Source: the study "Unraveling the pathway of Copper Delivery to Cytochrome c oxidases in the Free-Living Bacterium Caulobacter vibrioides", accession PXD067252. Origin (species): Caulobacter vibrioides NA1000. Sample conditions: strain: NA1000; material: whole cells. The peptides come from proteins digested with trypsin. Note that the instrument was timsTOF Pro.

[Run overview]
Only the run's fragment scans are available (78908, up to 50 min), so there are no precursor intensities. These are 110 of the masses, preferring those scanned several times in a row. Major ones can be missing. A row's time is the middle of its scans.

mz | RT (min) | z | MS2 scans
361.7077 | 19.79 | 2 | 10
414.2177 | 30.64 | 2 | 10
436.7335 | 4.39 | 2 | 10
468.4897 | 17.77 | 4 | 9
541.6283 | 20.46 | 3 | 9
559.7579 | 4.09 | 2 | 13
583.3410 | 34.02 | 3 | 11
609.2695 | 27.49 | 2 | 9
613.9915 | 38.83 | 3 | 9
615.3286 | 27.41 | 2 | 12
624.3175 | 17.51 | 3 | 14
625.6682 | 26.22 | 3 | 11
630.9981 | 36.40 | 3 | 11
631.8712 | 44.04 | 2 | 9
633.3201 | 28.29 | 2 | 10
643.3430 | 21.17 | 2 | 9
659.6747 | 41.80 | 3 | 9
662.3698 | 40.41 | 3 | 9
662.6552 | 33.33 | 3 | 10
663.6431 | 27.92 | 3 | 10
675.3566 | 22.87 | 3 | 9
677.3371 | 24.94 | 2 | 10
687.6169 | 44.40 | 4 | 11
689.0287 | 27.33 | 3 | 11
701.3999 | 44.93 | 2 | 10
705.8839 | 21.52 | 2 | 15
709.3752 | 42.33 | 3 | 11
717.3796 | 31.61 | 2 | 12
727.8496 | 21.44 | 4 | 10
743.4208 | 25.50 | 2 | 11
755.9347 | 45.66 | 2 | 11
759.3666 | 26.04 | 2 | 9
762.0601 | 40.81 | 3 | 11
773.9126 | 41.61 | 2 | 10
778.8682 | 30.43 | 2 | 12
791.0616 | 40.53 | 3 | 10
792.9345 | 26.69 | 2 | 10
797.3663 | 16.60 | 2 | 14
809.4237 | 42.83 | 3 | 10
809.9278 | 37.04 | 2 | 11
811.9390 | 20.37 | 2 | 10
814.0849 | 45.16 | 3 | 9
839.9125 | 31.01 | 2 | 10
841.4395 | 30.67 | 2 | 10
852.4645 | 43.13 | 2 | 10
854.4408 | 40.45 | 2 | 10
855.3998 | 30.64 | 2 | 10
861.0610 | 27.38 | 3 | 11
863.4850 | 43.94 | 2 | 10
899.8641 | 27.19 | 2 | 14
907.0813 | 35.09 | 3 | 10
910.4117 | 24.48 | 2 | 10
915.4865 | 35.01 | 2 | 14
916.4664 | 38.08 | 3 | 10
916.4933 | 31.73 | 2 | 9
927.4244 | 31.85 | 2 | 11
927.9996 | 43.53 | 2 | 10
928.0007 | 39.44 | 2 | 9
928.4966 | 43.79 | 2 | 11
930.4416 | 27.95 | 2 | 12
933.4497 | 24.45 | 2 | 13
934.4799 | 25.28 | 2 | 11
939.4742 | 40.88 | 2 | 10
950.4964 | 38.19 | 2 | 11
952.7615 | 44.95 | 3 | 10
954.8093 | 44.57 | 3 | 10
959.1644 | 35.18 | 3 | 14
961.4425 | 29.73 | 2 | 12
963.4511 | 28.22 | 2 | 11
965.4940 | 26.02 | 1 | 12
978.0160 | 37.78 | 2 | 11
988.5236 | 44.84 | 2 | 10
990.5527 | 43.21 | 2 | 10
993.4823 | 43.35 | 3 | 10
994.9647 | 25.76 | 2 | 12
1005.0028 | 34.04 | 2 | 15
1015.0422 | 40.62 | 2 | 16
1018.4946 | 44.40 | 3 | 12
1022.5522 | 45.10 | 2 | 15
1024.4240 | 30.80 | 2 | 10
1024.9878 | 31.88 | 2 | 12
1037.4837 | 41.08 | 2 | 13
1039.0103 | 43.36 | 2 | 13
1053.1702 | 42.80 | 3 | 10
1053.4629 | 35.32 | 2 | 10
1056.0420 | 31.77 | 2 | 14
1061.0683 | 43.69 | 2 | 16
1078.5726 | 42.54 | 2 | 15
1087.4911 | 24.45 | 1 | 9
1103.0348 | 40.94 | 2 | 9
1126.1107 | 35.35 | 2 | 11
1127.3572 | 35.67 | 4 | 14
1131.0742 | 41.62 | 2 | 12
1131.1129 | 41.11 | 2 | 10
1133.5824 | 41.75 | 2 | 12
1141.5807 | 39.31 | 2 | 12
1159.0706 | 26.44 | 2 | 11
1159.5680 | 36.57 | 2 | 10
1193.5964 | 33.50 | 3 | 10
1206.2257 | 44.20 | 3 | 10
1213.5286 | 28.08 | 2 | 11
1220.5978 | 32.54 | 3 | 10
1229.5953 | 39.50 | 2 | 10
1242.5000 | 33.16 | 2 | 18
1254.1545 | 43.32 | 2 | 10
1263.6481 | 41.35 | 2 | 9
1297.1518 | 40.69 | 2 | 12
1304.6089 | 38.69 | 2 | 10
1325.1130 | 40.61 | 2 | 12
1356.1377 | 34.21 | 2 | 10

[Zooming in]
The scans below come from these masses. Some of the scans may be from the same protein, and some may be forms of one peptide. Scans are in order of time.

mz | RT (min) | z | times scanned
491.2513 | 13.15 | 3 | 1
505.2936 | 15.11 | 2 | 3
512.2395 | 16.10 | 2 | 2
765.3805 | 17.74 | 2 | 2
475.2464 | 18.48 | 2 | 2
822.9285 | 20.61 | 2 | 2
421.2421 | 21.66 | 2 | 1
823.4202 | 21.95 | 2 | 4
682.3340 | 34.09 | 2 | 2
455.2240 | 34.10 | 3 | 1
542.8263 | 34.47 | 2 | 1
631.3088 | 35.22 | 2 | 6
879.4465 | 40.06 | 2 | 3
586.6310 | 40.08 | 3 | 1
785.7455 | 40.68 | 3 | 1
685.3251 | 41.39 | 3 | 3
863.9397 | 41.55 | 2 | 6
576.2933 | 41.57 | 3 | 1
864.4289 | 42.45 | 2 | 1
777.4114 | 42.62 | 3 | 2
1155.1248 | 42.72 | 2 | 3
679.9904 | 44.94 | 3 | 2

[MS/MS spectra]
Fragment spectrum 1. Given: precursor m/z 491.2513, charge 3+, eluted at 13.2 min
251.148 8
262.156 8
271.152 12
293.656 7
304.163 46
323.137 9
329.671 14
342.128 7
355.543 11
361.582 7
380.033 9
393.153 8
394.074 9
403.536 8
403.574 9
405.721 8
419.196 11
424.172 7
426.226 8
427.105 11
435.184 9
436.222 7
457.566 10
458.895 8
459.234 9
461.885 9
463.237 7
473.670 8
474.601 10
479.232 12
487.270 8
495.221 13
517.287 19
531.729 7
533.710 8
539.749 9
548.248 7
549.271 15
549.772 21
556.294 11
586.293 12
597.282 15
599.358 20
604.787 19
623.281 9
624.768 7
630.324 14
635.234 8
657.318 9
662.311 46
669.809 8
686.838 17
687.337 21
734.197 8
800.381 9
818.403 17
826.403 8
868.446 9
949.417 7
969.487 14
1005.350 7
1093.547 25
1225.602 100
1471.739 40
Proposed peptides:
1. VFNRHGVDKDER - firm, 99%
Peaks accounted for: 1225.602 = y10 | 304.163 = y2 | 662.311 = y5 | 1471.739 = p | 1093.547 = y9-H2O | 687.337 = y11^2+ 13C | 517.287 = b4 | 604.787 = y10-NH3^2+ | 686.838 = y11^2+ | 818.403 = y7 | 419.196 = y3 | 556.294 = y9^2+ | 800.381 = y7-H2O | 405.721 = b7^2+ | 463.237 = b8^2+

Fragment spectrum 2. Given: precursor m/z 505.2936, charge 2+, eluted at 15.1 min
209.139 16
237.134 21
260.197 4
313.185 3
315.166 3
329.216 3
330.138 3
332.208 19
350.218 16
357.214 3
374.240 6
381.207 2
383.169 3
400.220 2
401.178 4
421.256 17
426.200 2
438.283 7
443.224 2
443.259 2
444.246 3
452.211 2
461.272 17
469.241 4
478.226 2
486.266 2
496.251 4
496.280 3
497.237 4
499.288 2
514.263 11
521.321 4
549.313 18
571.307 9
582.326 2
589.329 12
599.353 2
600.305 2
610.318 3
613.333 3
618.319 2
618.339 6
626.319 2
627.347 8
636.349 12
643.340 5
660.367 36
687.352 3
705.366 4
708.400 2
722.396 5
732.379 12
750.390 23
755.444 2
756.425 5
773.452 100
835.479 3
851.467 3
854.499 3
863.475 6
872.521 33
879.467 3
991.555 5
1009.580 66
Proposed peptides:
1. HVIAQSNIK - firm, 99%
Peaks accounted for: 773.452 = y7 | 1009.580 = p | 660.367 = y6 | 872.521 = y8 | 750.390 = b7 | 237.134 = b2 | 332.208 = b3-H2O | 549.313 = b5 | 421.256 = b4 | 461.272 = y4 | 209.139 = a2 | 350.218 = b3 | 589.329 = y5 | 732.379 = b7-H2O | 636.349 = b6 | 863.475 = b8 | 618.339 = b6-H2O | 374.240 = y3 | 722.396 = a7 | 756.425 = y7-NH3 | 643.340 = y6-NH3 | 401.178 = int AQSN | 260.197 = y2 | 521.321 = a5 | 313.185 = int IAQ | 835.479 = a8 | 444.246 = y4-NH3 | 357.214 = y3-NH3 | 315.166 = int SNI | 330.138 = int QSN | 400.220 = int IAQS | 443.224 = int QSNI | 755.444 = y7-H2O | 443.259 = y4-H2O

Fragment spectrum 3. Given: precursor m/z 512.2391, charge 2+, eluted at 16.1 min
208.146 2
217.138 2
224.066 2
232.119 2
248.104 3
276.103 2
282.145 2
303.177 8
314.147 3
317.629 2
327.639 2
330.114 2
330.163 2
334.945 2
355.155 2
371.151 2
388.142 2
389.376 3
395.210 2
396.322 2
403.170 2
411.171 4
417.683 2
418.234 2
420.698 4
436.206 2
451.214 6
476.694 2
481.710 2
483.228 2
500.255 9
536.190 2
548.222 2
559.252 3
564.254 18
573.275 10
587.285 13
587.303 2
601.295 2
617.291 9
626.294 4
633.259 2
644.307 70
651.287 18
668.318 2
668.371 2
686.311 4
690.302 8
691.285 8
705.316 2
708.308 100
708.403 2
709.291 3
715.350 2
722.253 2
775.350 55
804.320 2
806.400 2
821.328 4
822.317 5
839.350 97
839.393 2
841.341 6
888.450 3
Proposed peptides:
1. ALMGSNM(+15.99)QR - firm, 99%
Peaks accounted for: 708.308 = y6 | 839.350 = y7 | 644.307 = y6-CH4SO | 775.350 = y7-CH4SO | 564.254 = y4 | 651.287 = y5 | 587.285 = y5-CH4SO | 500.255 = y4-CH4SO | 303.177 = y2 | 691.285 = y6-NH3 | 690.302 = y6-H2O | 822.317 = y7-NH3 | 411.171 = y7-H2O^2+ | 248.104 = int M(+15.99)Q-CO | 276.103 = int M(+15.99)Q

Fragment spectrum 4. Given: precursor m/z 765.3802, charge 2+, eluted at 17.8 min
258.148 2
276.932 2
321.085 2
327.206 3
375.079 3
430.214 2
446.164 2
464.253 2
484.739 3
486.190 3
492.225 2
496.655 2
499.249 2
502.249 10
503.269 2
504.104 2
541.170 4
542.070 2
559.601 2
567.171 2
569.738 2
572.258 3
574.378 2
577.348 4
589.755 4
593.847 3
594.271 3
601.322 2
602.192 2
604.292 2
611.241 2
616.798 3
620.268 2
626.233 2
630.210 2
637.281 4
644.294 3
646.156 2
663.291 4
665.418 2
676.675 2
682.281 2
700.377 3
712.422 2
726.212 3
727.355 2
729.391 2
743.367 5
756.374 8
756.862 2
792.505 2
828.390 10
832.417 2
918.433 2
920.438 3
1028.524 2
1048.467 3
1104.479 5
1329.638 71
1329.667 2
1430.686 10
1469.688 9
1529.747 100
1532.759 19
Proposed peptides:
1. VTPKGESPMTPEEK - good, 90%
Peaks accounted for: 1529.747 = p | 1329.638 = y12 | 1430.686 = y13 | 502.249 = y4 | 756.374 = p-H2O^2+ | 1104.479 = y10 | 616.798 = y11^2+ | 327.206 = int TPK | 918.433 = y8 | 499.249 = int PKGES | 258.148 = y2-H2O | 1028.524 = b10 | 756.862 = p-NH3^2+

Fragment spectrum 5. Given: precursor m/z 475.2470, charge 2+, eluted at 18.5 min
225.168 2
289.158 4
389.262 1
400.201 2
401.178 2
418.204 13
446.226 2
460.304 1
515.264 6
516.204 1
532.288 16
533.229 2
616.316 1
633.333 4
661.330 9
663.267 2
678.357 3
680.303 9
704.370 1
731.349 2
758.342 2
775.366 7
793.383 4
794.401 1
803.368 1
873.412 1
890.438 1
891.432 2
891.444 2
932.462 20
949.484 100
Proposed peptides:
1. RLFDENR - firm, 99%
Peaks accounted for: 949.484 = p | 532.288 = b4 | 418.204 = y3 | 661.330 = b5 | 680.303 = y5 | 775.366 = b6 | 515.264 = b4-NH3 | 633.333 = a5 | 289.158 = y2 | 793.383 = y6 | 758.342 = b6-NH3 | 533.229 = y4 | 663.267 = y5-NH3 | 401.178 = y3-NH3 | 516.204 = y4-NH3 | 389.262 = a3

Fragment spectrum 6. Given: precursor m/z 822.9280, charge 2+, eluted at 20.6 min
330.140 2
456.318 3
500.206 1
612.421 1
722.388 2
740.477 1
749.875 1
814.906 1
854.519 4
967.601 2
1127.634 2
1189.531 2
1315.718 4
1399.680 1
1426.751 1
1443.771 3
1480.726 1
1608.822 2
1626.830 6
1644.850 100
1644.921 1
Proposed peptides:
1. SNQSTC(+57.02)INQRPLVK - firm, 99%
Peaks accounted for: 1644.850 = p | 1315.718 = y11 | 854.519 = y7 | 456.318 = y4 | 1443.771 = y12 | 1127.634 = y9 | 330.140 = b3 | 967.601 = y8 | 1189.531 = b10 | 722.388 = y12^2+ | 612.421 = y5 | 1426.751 = y12-NH3 | 740.477 = y6 | 500.206 = b5-H2O | 1480.726 = b13-H2O | 749.875 = b13^2+ | 1399.680 = b12

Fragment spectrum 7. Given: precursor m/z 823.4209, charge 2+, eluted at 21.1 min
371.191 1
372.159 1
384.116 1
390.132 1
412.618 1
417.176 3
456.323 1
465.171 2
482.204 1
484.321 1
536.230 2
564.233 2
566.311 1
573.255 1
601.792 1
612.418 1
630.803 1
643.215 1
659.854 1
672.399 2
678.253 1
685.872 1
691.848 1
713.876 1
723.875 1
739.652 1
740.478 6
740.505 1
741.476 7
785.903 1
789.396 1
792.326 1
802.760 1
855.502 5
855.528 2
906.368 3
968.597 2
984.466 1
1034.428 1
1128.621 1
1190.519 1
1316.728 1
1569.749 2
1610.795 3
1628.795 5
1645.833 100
Compared with scan 6, the neutral mass is about 0.99 Da heavier. The peaks in common include that scan's y4, y5 and y6. Moved by the same mass: that scan's b10 to 1190.519, y7 to 855.502, y8 to 968.597, y9 to 1128.621.
Proposed peptides:
1. SNQSTC(+57.02)IN(+0.98)QRPLVK - good, 90%
Peaks accounted for: 1645.833 = p | 740.478 = y6 | 855.502 = y7 | 906.368 = b8 | 417.176 = b4 | 968.597 = y8 | 1128.621 = y9 | 456.323 = y4 | 1190.519 = b10 | 612.418 = y5 | 1034.428 = b9 | 713.876 = y12-H2O^2+ | 678.253 = b6

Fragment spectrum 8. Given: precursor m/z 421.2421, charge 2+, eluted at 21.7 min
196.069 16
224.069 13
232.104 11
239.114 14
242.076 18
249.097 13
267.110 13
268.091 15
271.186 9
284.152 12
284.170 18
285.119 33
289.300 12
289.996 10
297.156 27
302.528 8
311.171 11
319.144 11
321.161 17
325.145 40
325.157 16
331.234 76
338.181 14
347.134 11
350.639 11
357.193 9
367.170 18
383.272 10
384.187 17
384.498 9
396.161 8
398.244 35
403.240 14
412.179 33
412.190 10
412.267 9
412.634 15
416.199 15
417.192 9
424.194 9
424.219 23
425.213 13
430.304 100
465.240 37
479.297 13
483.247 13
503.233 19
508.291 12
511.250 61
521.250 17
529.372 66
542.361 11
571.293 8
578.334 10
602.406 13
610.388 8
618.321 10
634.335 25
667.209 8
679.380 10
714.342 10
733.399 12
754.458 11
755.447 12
Proposed peptides:
1. DS(-18.01)GAVVIAK - tentative, 55%
2. D(-18.01)SGAVVIAK - speculative, 35%
Positional isomers that this scan does not fully resolve.
Peaks accounted for (best match): 430.304 = y4 | 331.234 = y3 | 529.372 = y5 | 511.250 = b6 | 412.179 = b5 | 297.156 = int S(-18.01)GAV | 242.076 = b3 | 384.187 = a5 | 224.069 = b3-H2O

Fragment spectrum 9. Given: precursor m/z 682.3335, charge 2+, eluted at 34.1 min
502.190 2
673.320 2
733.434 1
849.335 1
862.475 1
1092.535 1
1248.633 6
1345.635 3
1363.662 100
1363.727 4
Proposed peptides:
1. DRDDEFAILNR - good, 90%
Peaks accounted for: 1363.662 = p | 1248.633 = y10 | 502.190 = b4 | 673.320 = p-H2O^2+ | 733.434 = y6 | 849.335 = b7 | 862.475 = y7 | 1092.535 = y9

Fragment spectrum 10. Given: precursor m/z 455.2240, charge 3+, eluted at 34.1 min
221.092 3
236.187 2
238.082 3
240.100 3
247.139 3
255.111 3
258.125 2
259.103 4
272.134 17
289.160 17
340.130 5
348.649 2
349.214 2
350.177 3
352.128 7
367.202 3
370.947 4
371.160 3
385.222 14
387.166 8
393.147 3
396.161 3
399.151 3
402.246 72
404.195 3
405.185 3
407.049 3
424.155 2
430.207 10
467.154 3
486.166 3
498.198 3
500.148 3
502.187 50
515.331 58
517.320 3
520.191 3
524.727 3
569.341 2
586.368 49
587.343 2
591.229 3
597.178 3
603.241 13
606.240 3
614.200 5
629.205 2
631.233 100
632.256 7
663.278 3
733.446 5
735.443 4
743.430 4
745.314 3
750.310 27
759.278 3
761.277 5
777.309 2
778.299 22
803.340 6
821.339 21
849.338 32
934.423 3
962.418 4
The same neutral mass as scan 9, at another charge and at about the same time. Recurring here: scan 9's b4, b7 and y6.
Proposed peptides:
1. DRDDEFAILNR - firm, 99%
Peaks accounted for: 631.233 = b5 | 402.246 = y3 | 515.331 = y4 | 502.187 = b4 | 586.368 = y5 | 849.338 = b7 | 750.310 = a6 | 778.299 = b6 | 821.339 = a7 | 272.134 = b2 | 289.160 = y2 | 385.222 = y3-NH3 | 603.241 = a5 | 387.166 = b3 | 761.277 = b6-NH3 | 614.200 = b5-NH3 | 733.446 = y6 | 962.418 = b8 | 255.111 = b2-NH3 | 934.423 = a8 | 569.341 = y5-NH3

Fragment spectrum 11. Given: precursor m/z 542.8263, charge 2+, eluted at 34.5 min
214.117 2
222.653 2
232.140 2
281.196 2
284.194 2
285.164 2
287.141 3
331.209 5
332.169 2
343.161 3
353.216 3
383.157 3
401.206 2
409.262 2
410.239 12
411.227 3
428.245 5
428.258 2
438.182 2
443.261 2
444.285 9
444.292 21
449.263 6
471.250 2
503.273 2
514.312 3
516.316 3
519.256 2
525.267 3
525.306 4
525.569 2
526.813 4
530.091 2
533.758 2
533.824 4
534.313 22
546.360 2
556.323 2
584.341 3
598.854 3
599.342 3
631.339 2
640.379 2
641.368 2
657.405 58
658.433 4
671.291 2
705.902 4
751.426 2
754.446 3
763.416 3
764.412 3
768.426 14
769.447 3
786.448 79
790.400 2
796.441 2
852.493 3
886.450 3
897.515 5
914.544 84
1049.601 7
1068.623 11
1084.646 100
Proposed peptides:
1. VALSGPKGLSR - fair, 80%
2. other - speculative, 20%
Peaks accounted for: 1084.646 = p | 914.544 = y9 | 657.405 = y6 | 534.313 = p-NH3^2+ | 410.239 = b5-H2O | 449.263 = y9-NH3^2+ | 897.515 = y9-NH3 | 428.245 = b5 | 525.306 = b6 | 533.824 = p-H2O^2+ | 353.216 = b4-H2O | 284.194 = b3 | 640.379 = y6-NH3

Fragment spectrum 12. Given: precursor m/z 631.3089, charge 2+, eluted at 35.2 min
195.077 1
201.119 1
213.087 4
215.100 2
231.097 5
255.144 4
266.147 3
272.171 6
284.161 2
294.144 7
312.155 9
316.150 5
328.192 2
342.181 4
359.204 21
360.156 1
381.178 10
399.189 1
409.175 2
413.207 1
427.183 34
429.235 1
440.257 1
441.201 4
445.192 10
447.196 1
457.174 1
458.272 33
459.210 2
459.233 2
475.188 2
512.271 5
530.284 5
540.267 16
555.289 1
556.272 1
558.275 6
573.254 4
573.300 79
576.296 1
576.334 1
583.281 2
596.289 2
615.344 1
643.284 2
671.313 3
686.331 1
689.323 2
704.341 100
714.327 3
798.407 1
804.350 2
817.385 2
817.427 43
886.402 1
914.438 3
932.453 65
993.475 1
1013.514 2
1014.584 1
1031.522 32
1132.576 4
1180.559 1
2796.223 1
Proposed peptides:
1. ETVDLMDVSPR - firm, 99%
Peaks accounted for: 704.341 = y6 | 573.300 = y5 | 932.453 = y8 | 817.427 = y7 | 427.183 = b4-H2O | 458.272 = y4 | 1031.522 = y9 | 359.204 = y3 | 540.267 = b5-H2O | 445.192 = b4 | 312.155 = b3-H2O | 272.171 = y2 | 558.275 = b5 | 316.150 = int TVD | 231.097 = b2 | 530.284 = a5 | 213.087 = b2-H2O | 1132.576 = y10 | 255.144 = y2-NH3 | 342.181 = y3-NH3 | 914.438 = y8-H2O | 671.313 = b6-H2O | 284.161 = int VSP | 475.188 = int DLMD | 804.350 = b7 | 689.323 = b6 | 1013.514 = y9-H2O | 686.331 = y6-H2O | 556.272 = y5-NH3 | 429.235 = int TVDL | 440.257 = y4-H2O | 399.189 = int DVSP | 555.289 = y5-H2O

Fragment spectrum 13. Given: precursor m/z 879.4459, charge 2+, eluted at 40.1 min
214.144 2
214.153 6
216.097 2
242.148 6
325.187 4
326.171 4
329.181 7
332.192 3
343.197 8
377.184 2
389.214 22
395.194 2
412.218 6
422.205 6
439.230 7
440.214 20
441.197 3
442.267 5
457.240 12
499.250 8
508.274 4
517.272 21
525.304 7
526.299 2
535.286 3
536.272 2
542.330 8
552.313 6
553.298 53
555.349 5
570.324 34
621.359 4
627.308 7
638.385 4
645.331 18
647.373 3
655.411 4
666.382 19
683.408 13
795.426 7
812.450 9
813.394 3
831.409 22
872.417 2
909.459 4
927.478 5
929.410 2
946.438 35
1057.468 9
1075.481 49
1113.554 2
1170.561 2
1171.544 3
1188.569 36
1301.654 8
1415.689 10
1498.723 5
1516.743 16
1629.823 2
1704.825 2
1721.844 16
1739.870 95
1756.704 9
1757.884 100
Proposed peptides:
1. QITNLLEDWQQGGQK - firm, 99%
Peaks accounted for: 1757.884 = p | 553.298 = b5-NH3 | 1075.481 = y9 | 1188.569 = y10 | 946.438 = y8 | 570.324 = b5 | 389.214 = y4 | 831.409 = y7 | 517.272 = y5 | 440.214 = b4-NH3 | 666.382 = b6-NH3 | 645.331 = y6 | 1516.743 = y13 | 683.408 = b6 | 457.240 = b4 | 1415.689 = y12 | 1057.468 = y9-H2O | 812.450 = b7 | 1301.654 = y11 | 343.197 = b3 | 542.330 = a5 | 329.181 = int ITN | 439.230 = b4-H2O | 795.426 = b7-NH3 | 214.153 = a2 | 552.313 = b5-H2O | 242.148 = b2 | 927.478 = b8 | 1498.723 = y13-H2O | 442.267 = int ITNL | 909.459 = b8-H2O | 326.171 = b3-NH3 | 325.187 = b3-H2O | 655.411 = a6 | 1171.544 = y10-NH3 | 332.192 = y3 | 1113.554 = b9 | 1629.823 = y14 | 1170.561 = y10-H2O | 216.097 = int TN | 929.410 = y8-NH3

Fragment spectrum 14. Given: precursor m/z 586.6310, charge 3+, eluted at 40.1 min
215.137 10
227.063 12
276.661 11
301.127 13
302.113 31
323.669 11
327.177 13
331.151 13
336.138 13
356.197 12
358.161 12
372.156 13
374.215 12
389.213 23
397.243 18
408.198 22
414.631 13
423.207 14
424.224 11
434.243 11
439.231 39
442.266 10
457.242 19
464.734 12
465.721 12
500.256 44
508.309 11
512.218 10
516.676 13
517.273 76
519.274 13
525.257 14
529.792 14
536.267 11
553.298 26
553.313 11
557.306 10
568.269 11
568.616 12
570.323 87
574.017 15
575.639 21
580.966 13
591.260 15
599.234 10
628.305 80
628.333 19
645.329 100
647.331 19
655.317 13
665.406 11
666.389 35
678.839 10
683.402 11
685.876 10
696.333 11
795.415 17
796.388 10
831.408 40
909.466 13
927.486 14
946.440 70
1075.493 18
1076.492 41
Same neutral mass as scan 13, at another charge and at about the same time. The peaks in common include that scan's b6, b8, y4, y5, y6, y7, y8 and y9.
Proposed peptides:
1. QITNLLEDWQQGGQK - firm, 99%
Peaks accounted for: 645.329 = y6 | 570.323 = b5 | 628.305 = y6-NH3 | 517.273 = y5 | 946.440 = y8 | 831.408 = y7 | 439.231 = b4-H2O | 666.389 = b6-NH3 | 302.113 = int DW | 553.298 = b5-NH3 | 389.213 = y4 | 457.242 = b4 | 1075.493 = y9 | 795.415 = b7-NH3 | 927.486 = b8 | 580.966 = p-NH3^3+ | 909.466 = b8-H2O | 358.161 = int LED | 683.402 = b6 | 665.406 = b6-H2O | 215.137 = int IT | 442.266 = int ITNL

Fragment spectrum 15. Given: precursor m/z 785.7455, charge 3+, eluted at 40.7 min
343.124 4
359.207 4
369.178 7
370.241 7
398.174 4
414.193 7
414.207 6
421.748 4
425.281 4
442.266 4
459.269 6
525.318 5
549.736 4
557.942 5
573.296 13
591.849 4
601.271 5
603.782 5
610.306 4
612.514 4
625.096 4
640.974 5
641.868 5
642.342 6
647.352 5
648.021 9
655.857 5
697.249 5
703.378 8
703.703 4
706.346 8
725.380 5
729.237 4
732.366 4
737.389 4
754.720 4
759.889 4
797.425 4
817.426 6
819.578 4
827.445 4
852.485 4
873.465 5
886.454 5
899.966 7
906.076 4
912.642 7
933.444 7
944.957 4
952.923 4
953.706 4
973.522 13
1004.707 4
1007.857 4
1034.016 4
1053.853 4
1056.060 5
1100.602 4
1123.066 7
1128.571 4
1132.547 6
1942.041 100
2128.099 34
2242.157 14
Against scan 12, the neutral mass is about 1093.61 Da heavier. The peaks in common include scan 12's y3, y5 and y7.
Proposed peptides:
1. INGEPTLLQKETVDLMDVSPR - good, 90%
Peaks accounted for: 1942.041 = y17 | 2128.099 = y19 | 2242.157 = y20 | 573.296 = y5 | 703.378 = b13-H2O^2+ | 414.193 = b4 | 817.426 = y7 | 1132.547 = y10 | 725.380 = b7 | 359.207 = y3 | 1034.016 = b19-NH3^2+

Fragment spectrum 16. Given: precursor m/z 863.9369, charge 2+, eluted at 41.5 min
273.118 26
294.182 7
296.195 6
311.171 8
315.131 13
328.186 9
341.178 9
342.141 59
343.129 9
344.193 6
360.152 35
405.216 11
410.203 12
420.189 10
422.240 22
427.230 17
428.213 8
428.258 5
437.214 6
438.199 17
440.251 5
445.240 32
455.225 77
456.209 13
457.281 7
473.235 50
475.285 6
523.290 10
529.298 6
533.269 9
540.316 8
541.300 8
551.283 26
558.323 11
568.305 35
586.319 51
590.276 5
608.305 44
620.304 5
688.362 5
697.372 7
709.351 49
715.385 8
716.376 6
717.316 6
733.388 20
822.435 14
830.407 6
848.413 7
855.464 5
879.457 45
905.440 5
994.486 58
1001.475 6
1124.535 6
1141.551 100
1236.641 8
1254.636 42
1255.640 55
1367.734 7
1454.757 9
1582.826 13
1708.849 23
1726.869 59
Proposed peptides:
1. SGQSILFDGLTGEQFK - firm, 99%
Peaks accounted for: 1141.551 = y10 | 455.225 = b5-H2O | 1726.869 = p | 342.141 = b4-H2O | 994.486 = y9 | 1255.640 = y11 13C | 586.319 = b6 | 473.235 = b5 | 709.351 = y6 | 879.457 = y8 | 608.305 = y5 | 1254.636 = y11 | 360.152 = b4 | 568.305 = b6-H2O | 445.240 = a5 | 551.283 = y4 | 273.118 = b3 | 422.240 = y3 | 733.388 = b7 | 822.435 = y7 | 456.209 = b5-NH3 | 1582.826 = y14 | 315.131 = int GEQ | 558.323 = a6 | 405.216 = y3-NH3 | 1454.757 = y13 | 533.269 = y4-H2O | 343.129 = b4-NH3 | 715.385 = b7-H2O | 294.182 = y2 | 1367.734 = y12 | 848.413 = b8 | 1124.535 = y10-NH3 | 830.407 = b8-H2O | 905.440 = b9

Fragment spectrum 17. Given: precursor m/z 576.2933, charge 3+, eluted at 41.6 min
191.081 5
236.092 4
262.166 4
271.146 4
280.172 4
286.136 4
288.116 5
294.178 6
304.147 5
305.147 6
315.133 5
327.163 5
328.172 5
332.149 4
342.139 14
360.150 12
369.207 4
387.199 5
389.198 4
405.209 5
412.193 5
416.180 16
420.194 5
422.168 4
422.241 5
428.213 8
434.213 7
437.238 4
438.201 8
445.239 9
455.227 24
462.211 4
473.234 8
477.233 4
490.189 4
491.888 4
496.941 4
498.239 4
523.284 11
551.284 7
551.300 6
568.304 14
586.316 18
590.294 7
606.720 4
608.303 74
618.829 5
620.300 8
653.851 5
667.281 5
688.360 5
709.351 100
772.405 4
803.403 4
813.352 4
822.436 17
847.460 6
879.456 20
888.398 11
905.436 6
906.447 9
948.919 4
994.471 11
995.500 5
The same neutral mass as scan 16, in a different charge state and at about the same time. The peaks in common include scan 16's y2, y3, y4, y5, y6, y7, y8 and y9.
Proposed peptides:
1. SGQSILFDGLTGEQFK - firm, 99%
Peaks accounted for: 709.351 = y6 | 608.303 = y5 | 455.227 = b5-H2O | 879.456 = y8 | 586.316 = b6 | 822.436 = y7 | 416.180 = int TGEQ | 568.304 = b6-H2O | 342.139 = b4-H2O | 360.150 = b4 | 888.398 = b9-NH3 | 994.471 = y9 | 445.239 = a5 | 473.234 = b5 | 551.284 = y4 | 590.294 = y5-H2O | 294.178 = y2 | 905.436 = b9 | 405.209 = y3-NH3 | 422.241 = y3 | 288.116 = int TGE

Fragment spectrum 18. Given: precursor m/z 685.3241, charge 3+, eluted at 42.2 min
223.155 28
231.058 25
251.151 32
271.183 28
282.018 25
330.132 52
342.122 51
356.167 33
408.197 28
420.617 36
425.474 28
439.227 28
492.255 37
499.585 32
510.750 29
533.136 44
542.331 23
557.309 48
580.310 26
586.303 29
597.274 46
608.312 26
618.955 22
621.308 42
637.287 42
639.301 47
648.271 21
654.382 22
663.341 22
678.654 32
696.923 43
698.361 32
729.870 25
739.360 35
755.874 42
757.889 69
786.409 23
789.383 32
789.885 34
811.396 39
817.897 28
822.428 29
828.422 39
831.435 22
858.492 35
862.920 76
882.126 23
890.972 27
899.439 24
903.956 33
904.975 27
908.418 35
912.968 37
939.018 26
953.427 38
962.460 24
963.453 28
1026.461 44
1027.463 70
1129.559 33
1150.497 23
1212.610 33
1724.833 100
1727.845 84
Proposed peptides:
1. DDVFTSIHIEEFEVM(+15.99)AR - good, 90%
Peaks accounted for: 1724.833 = y14 | 862.920 = y14^2+ | 330.132 = b3 | 557.309 = y5-CH4SO | 1026.461 = y8 | 621.308 = y5 | 492.255 = y4 | 789.885 = y13^2+ 13C | 903.956 = y15-NH3^2+ | 1212.610 = y10-CH4SO | 789.383 = y13^2+ | 439.227 = int TSIH | 231.058 = b2 | 729.870 = y12-H2O^2+ | 962.460 = y8-CH4SO

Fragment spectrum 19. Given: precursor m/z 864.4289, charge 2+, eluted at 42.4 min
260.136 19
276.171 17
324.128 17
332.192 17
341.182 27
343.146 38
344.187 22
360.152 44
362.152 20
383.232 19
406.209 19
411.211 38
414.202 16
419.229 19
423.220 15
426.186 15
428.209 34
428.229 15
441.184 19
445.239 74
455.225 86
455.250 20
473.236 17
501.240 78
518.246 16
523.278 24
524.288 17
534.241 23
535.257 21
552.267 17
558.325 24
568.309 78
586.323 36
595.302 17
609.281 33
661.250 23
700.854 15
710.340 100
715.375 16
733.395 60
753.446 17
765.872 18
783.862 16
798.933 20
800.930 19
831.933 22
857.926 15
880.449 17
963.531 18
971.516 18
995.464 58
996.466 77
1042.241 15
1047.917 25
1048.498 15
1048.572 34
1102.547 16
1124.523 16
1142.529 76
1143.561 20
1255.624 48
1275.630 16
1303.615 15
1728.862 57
Relative to scan 16, the neutral mass is about 0.98 Da heavier. Shared peaks include that scan's b4, b5, b6 and b7. Shifted by that mass: that scan's y3 to 423.220, y4 to 552.267, y5 to 609.281, y6 to 710.340, y8 to 880.449.
Proposed peptides:
1. SGQSILFDGLTGEQ(+0.98)FK - good, 95%
Peaks accounted for: 710.340 = y6 | 455.225 = b5-H2O | 568.309 = b6-H2O | 1142.529 = y10 | 445.239 = a5 | 733.395 = b7 | 995.464 = y9 | 1255.624 = y11 | 360.152 = b4 | 586.323 = b6 | 609.281 = y5 | 558.325 = a6 | 880.449 = y8 | 276.171 = y2-H2O | 473.236 = b5 | 552.267 = y4 | 715.375 = b7-H2O | 1124.523 = y10-H2O | 1102.547 = b11-NH3 | 423.220 = y3

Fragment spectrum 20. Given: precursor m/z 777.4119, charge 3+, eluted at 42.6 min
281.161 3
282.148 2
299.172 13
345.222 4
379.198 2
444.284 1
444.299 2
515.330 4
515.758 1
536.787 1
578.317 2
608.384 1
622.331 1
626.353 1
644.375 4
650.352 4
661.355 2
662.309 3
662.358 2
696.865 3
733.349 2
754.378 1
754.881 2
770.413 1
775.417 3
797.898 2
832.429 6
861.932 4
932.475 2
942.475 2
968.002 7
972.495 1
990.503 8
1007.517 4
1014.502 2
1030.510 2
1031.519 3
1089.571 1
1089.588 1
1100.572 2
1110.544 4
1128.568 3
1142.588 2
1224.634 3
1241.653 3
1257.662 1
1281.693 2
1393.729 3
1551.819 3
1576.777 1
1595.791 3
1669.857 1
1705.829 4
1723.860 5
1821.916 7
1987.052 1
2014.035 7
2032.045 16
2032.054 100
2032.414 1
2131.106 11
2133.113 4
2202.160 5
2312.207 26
Proposed peptides:
1. QAVPLVQSDAPLVGTGMEAVVAR with a sodium ion in place of a proton (+21.982 Da) (unlocalised) - good, 90%
Peaks accounted for: 2032.054 = y20 | 299.172 = b3 | 2131.106 = y21 | 990.503 = y10 | 2014.035 = y20-H2O | 1821.916 = y18 | 968.002 = y19^2+ | 832.429 = y8 | 2202.160 = y22 | 515.330 = y5 | 345.222 = y3 | 861.932 = y17^2+ | 644.375 = y6 | 650.352 = y13^2+ | 1110.544 = b11-H2O | 1705.829 = y17-NH3 | 1007.517 = y20-H2O^2+ | 662.309 = int PLVQSD(+21.98) | 1224.634 = b12-NH3 | 1128.568 = b11 | 281.161 = b3-H2O | 1241.653 = b12 | 775.417 = y7 | 1031.519 = b10 | 1100.572 = a11 | 282.148 = b3-NH3 | 797.898 = y16^2+ | 1281.693 = y13-H2O | 379.198 = b4-NH3 | 1014.502 = b10-NH3 | 444.299 = y4 | 942.475 = b9-H2O | 1089.571 = y11 | 1576.777 = y16-H2O | 608.384 = b6 | 972.495 = y10-H2O | 754.378 = y15^2+ | 626.353 = y6-H2O

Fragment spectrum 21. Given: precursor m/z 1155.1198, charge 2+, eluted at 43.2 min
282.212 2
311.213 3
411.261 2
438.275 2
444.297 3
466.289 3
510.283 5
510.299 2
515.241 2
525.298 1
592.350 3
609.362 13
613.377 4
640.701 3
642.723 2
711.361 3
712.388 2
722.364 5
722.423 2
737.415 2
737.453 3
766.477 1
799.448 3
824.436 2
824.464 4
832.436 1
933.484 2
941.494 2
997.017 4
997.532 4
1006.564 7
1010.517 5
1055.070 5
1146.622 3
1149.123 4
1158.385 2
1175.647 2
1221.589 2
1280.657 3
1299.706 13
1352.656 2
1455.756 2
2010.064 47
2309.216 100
Relative to scan 20, this peptide measures about 20.99 Da lighter. Recurring here: scan 20's y4 and y8. Shifted by that mass: that scan's b10 to 1010.517.
Proposed peptides:
1. Q(+0.98)AVPLVQSDAPLVGTGMEAVVAR - good, 85%
2. other - speculative, 15%
Peaks accounted for: 2309.216 = p | 2010.064 = y20 | 609.362 = b6 | 1299.706 = y13 | 1055.070 = y21^2+ | 1010.517 = b10 | 997.017 = y20-NH3^2+ | 824.464 = b8 | 444.297 = y4 | 933.484 = y9 | 510.299 = b5 | 737.415 = b7 | 832.436 = y8

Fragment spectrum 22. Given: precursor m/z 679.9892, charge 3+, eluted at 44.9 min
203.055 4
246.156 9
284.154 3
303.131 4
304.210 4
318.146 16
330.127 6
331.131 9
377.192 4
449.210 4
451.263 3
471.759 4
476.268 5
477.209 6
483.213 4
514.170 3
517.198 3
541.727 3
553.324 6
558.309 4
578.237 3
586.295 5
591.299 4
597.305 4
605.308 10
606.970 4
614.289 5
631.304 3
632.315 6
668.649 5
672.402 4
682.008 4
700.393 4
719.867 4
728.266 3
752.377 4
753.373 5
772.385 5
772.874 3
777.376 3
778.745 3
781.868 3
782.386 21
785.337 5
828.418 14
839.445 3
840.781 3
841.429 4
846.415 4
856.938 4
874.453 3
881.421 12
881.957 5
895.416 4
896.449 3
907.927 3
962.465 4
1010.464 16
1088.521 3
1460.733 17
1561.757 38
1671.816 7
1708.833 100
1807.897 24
Relative to scan 18, this peptide measures about 16.00 Da lighter. The peaks in common include scan 18's b3. Shifted by that mass: that scan's y5 to 605.308, y8 to 1010.464, y14 to 1708.833.
Proposed peptides:
1. DDVFTSIHIEEFEVMAR - firm, 99%
Peaks accounted for: 1708.833 = y14 | 1561.757 = y13 | 1807.897 = y15 | 1460.733 = y12 | 1010.464 = y8 | 881.421 = y7 | 605.308 = y5 | 246.156 = y2 | 330.127 = b3 | 476.268 = y4 | 772.385 = y13-H2O^2+ | 752.377 = y6 | 377.192 = y3 | 449.210 = b8-H2O^2+ | 846.415 = y14-NH3^2+ | 578.237 = b5 | 772.874 = y13-NH3^2+ | 781.868 = b13^2+ | 451.263 = int SIHI

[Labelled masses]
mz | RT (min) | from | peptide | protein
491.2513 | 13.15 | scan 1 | VFNRHGVDKDER | rpoB
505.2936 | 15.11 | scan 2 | HVIAQSNIK | rpoB
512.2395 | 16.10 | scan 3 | ALMGSNM(+15.99)QR | rpoB
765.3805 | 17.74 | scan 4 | VTPKGESPMTPEEK | rpoB
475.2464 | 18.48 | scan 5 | RLFDENR | rpoB
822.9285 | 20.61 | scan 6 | SNQSTC(+57.02)INQRPLVK | rpoB
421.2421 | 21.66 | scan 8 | DS(-18.01)GAVVIAK (site uncertain) | rpoB
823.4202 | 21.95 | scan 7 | SNQSTC(+57.02)IN(+0.98)QRPLVK | rpoB
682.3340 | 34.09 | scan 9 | DRDDEFAILNR | rpoB
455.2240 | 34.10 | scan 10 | DRDDEFAILNR | rpoB
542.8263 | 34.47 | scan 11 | VALSGPKGLSR (uncertain) | rpoB, if the peptide is right
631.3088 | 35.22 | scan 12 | ETVDLMDVSPR | rpoB
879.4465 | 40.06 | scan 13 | QITNLLEDWQQGGQK | rpoB
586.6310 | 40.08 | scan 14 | QITNLLEDWQQGGQK | rpoB
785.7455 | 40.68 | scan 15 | INGEPTLLQKETVDLMDVSPR | rpoB
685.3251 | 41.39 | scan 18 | DDVFTSIHIEEFEVM(+15.99)AR | rpoB
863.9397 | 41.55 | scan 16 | SGQSILFDGLTGEQFK | rpoB
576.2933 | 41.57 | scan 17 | SGQSILFDGLTGEQFK | rpoB
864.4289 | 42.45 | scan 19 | SGQSILFDGLTGEQ(+0.98)FK | rpoB
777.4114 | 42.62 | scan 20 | QAVPLVQSDAPLVGTGMEAVVAR, carrying a sodium ion in place of a proton (+21.982 Da) at an undetermined site | rpoB
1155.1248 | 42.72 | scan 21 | Q(+0.98)AVPLVQSDAPLVGTGMEAVVAR | rpoB
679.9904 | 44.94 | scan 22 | DDVFTSIHIEEFEVMAR | rpoB

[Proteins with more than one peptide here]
- Scans 1, 2, 3, 4, 5, 6, 7, 8, 9, 10, 12, 13, 14, 15, 16, 17, 18, 19, 20, 21 and 22: 14 peptides of DNA-directed RNA polymerase subunit beta (rpoB, B8GZW7). These scans cover residues 622-630, 645-665, 686-726, 765-778, 831-847, 893-906, 939-950, 965-975, 1034-1040, 1145-1159 and 1221-1236 of its 1356 residues. Scan 11 may belong here too.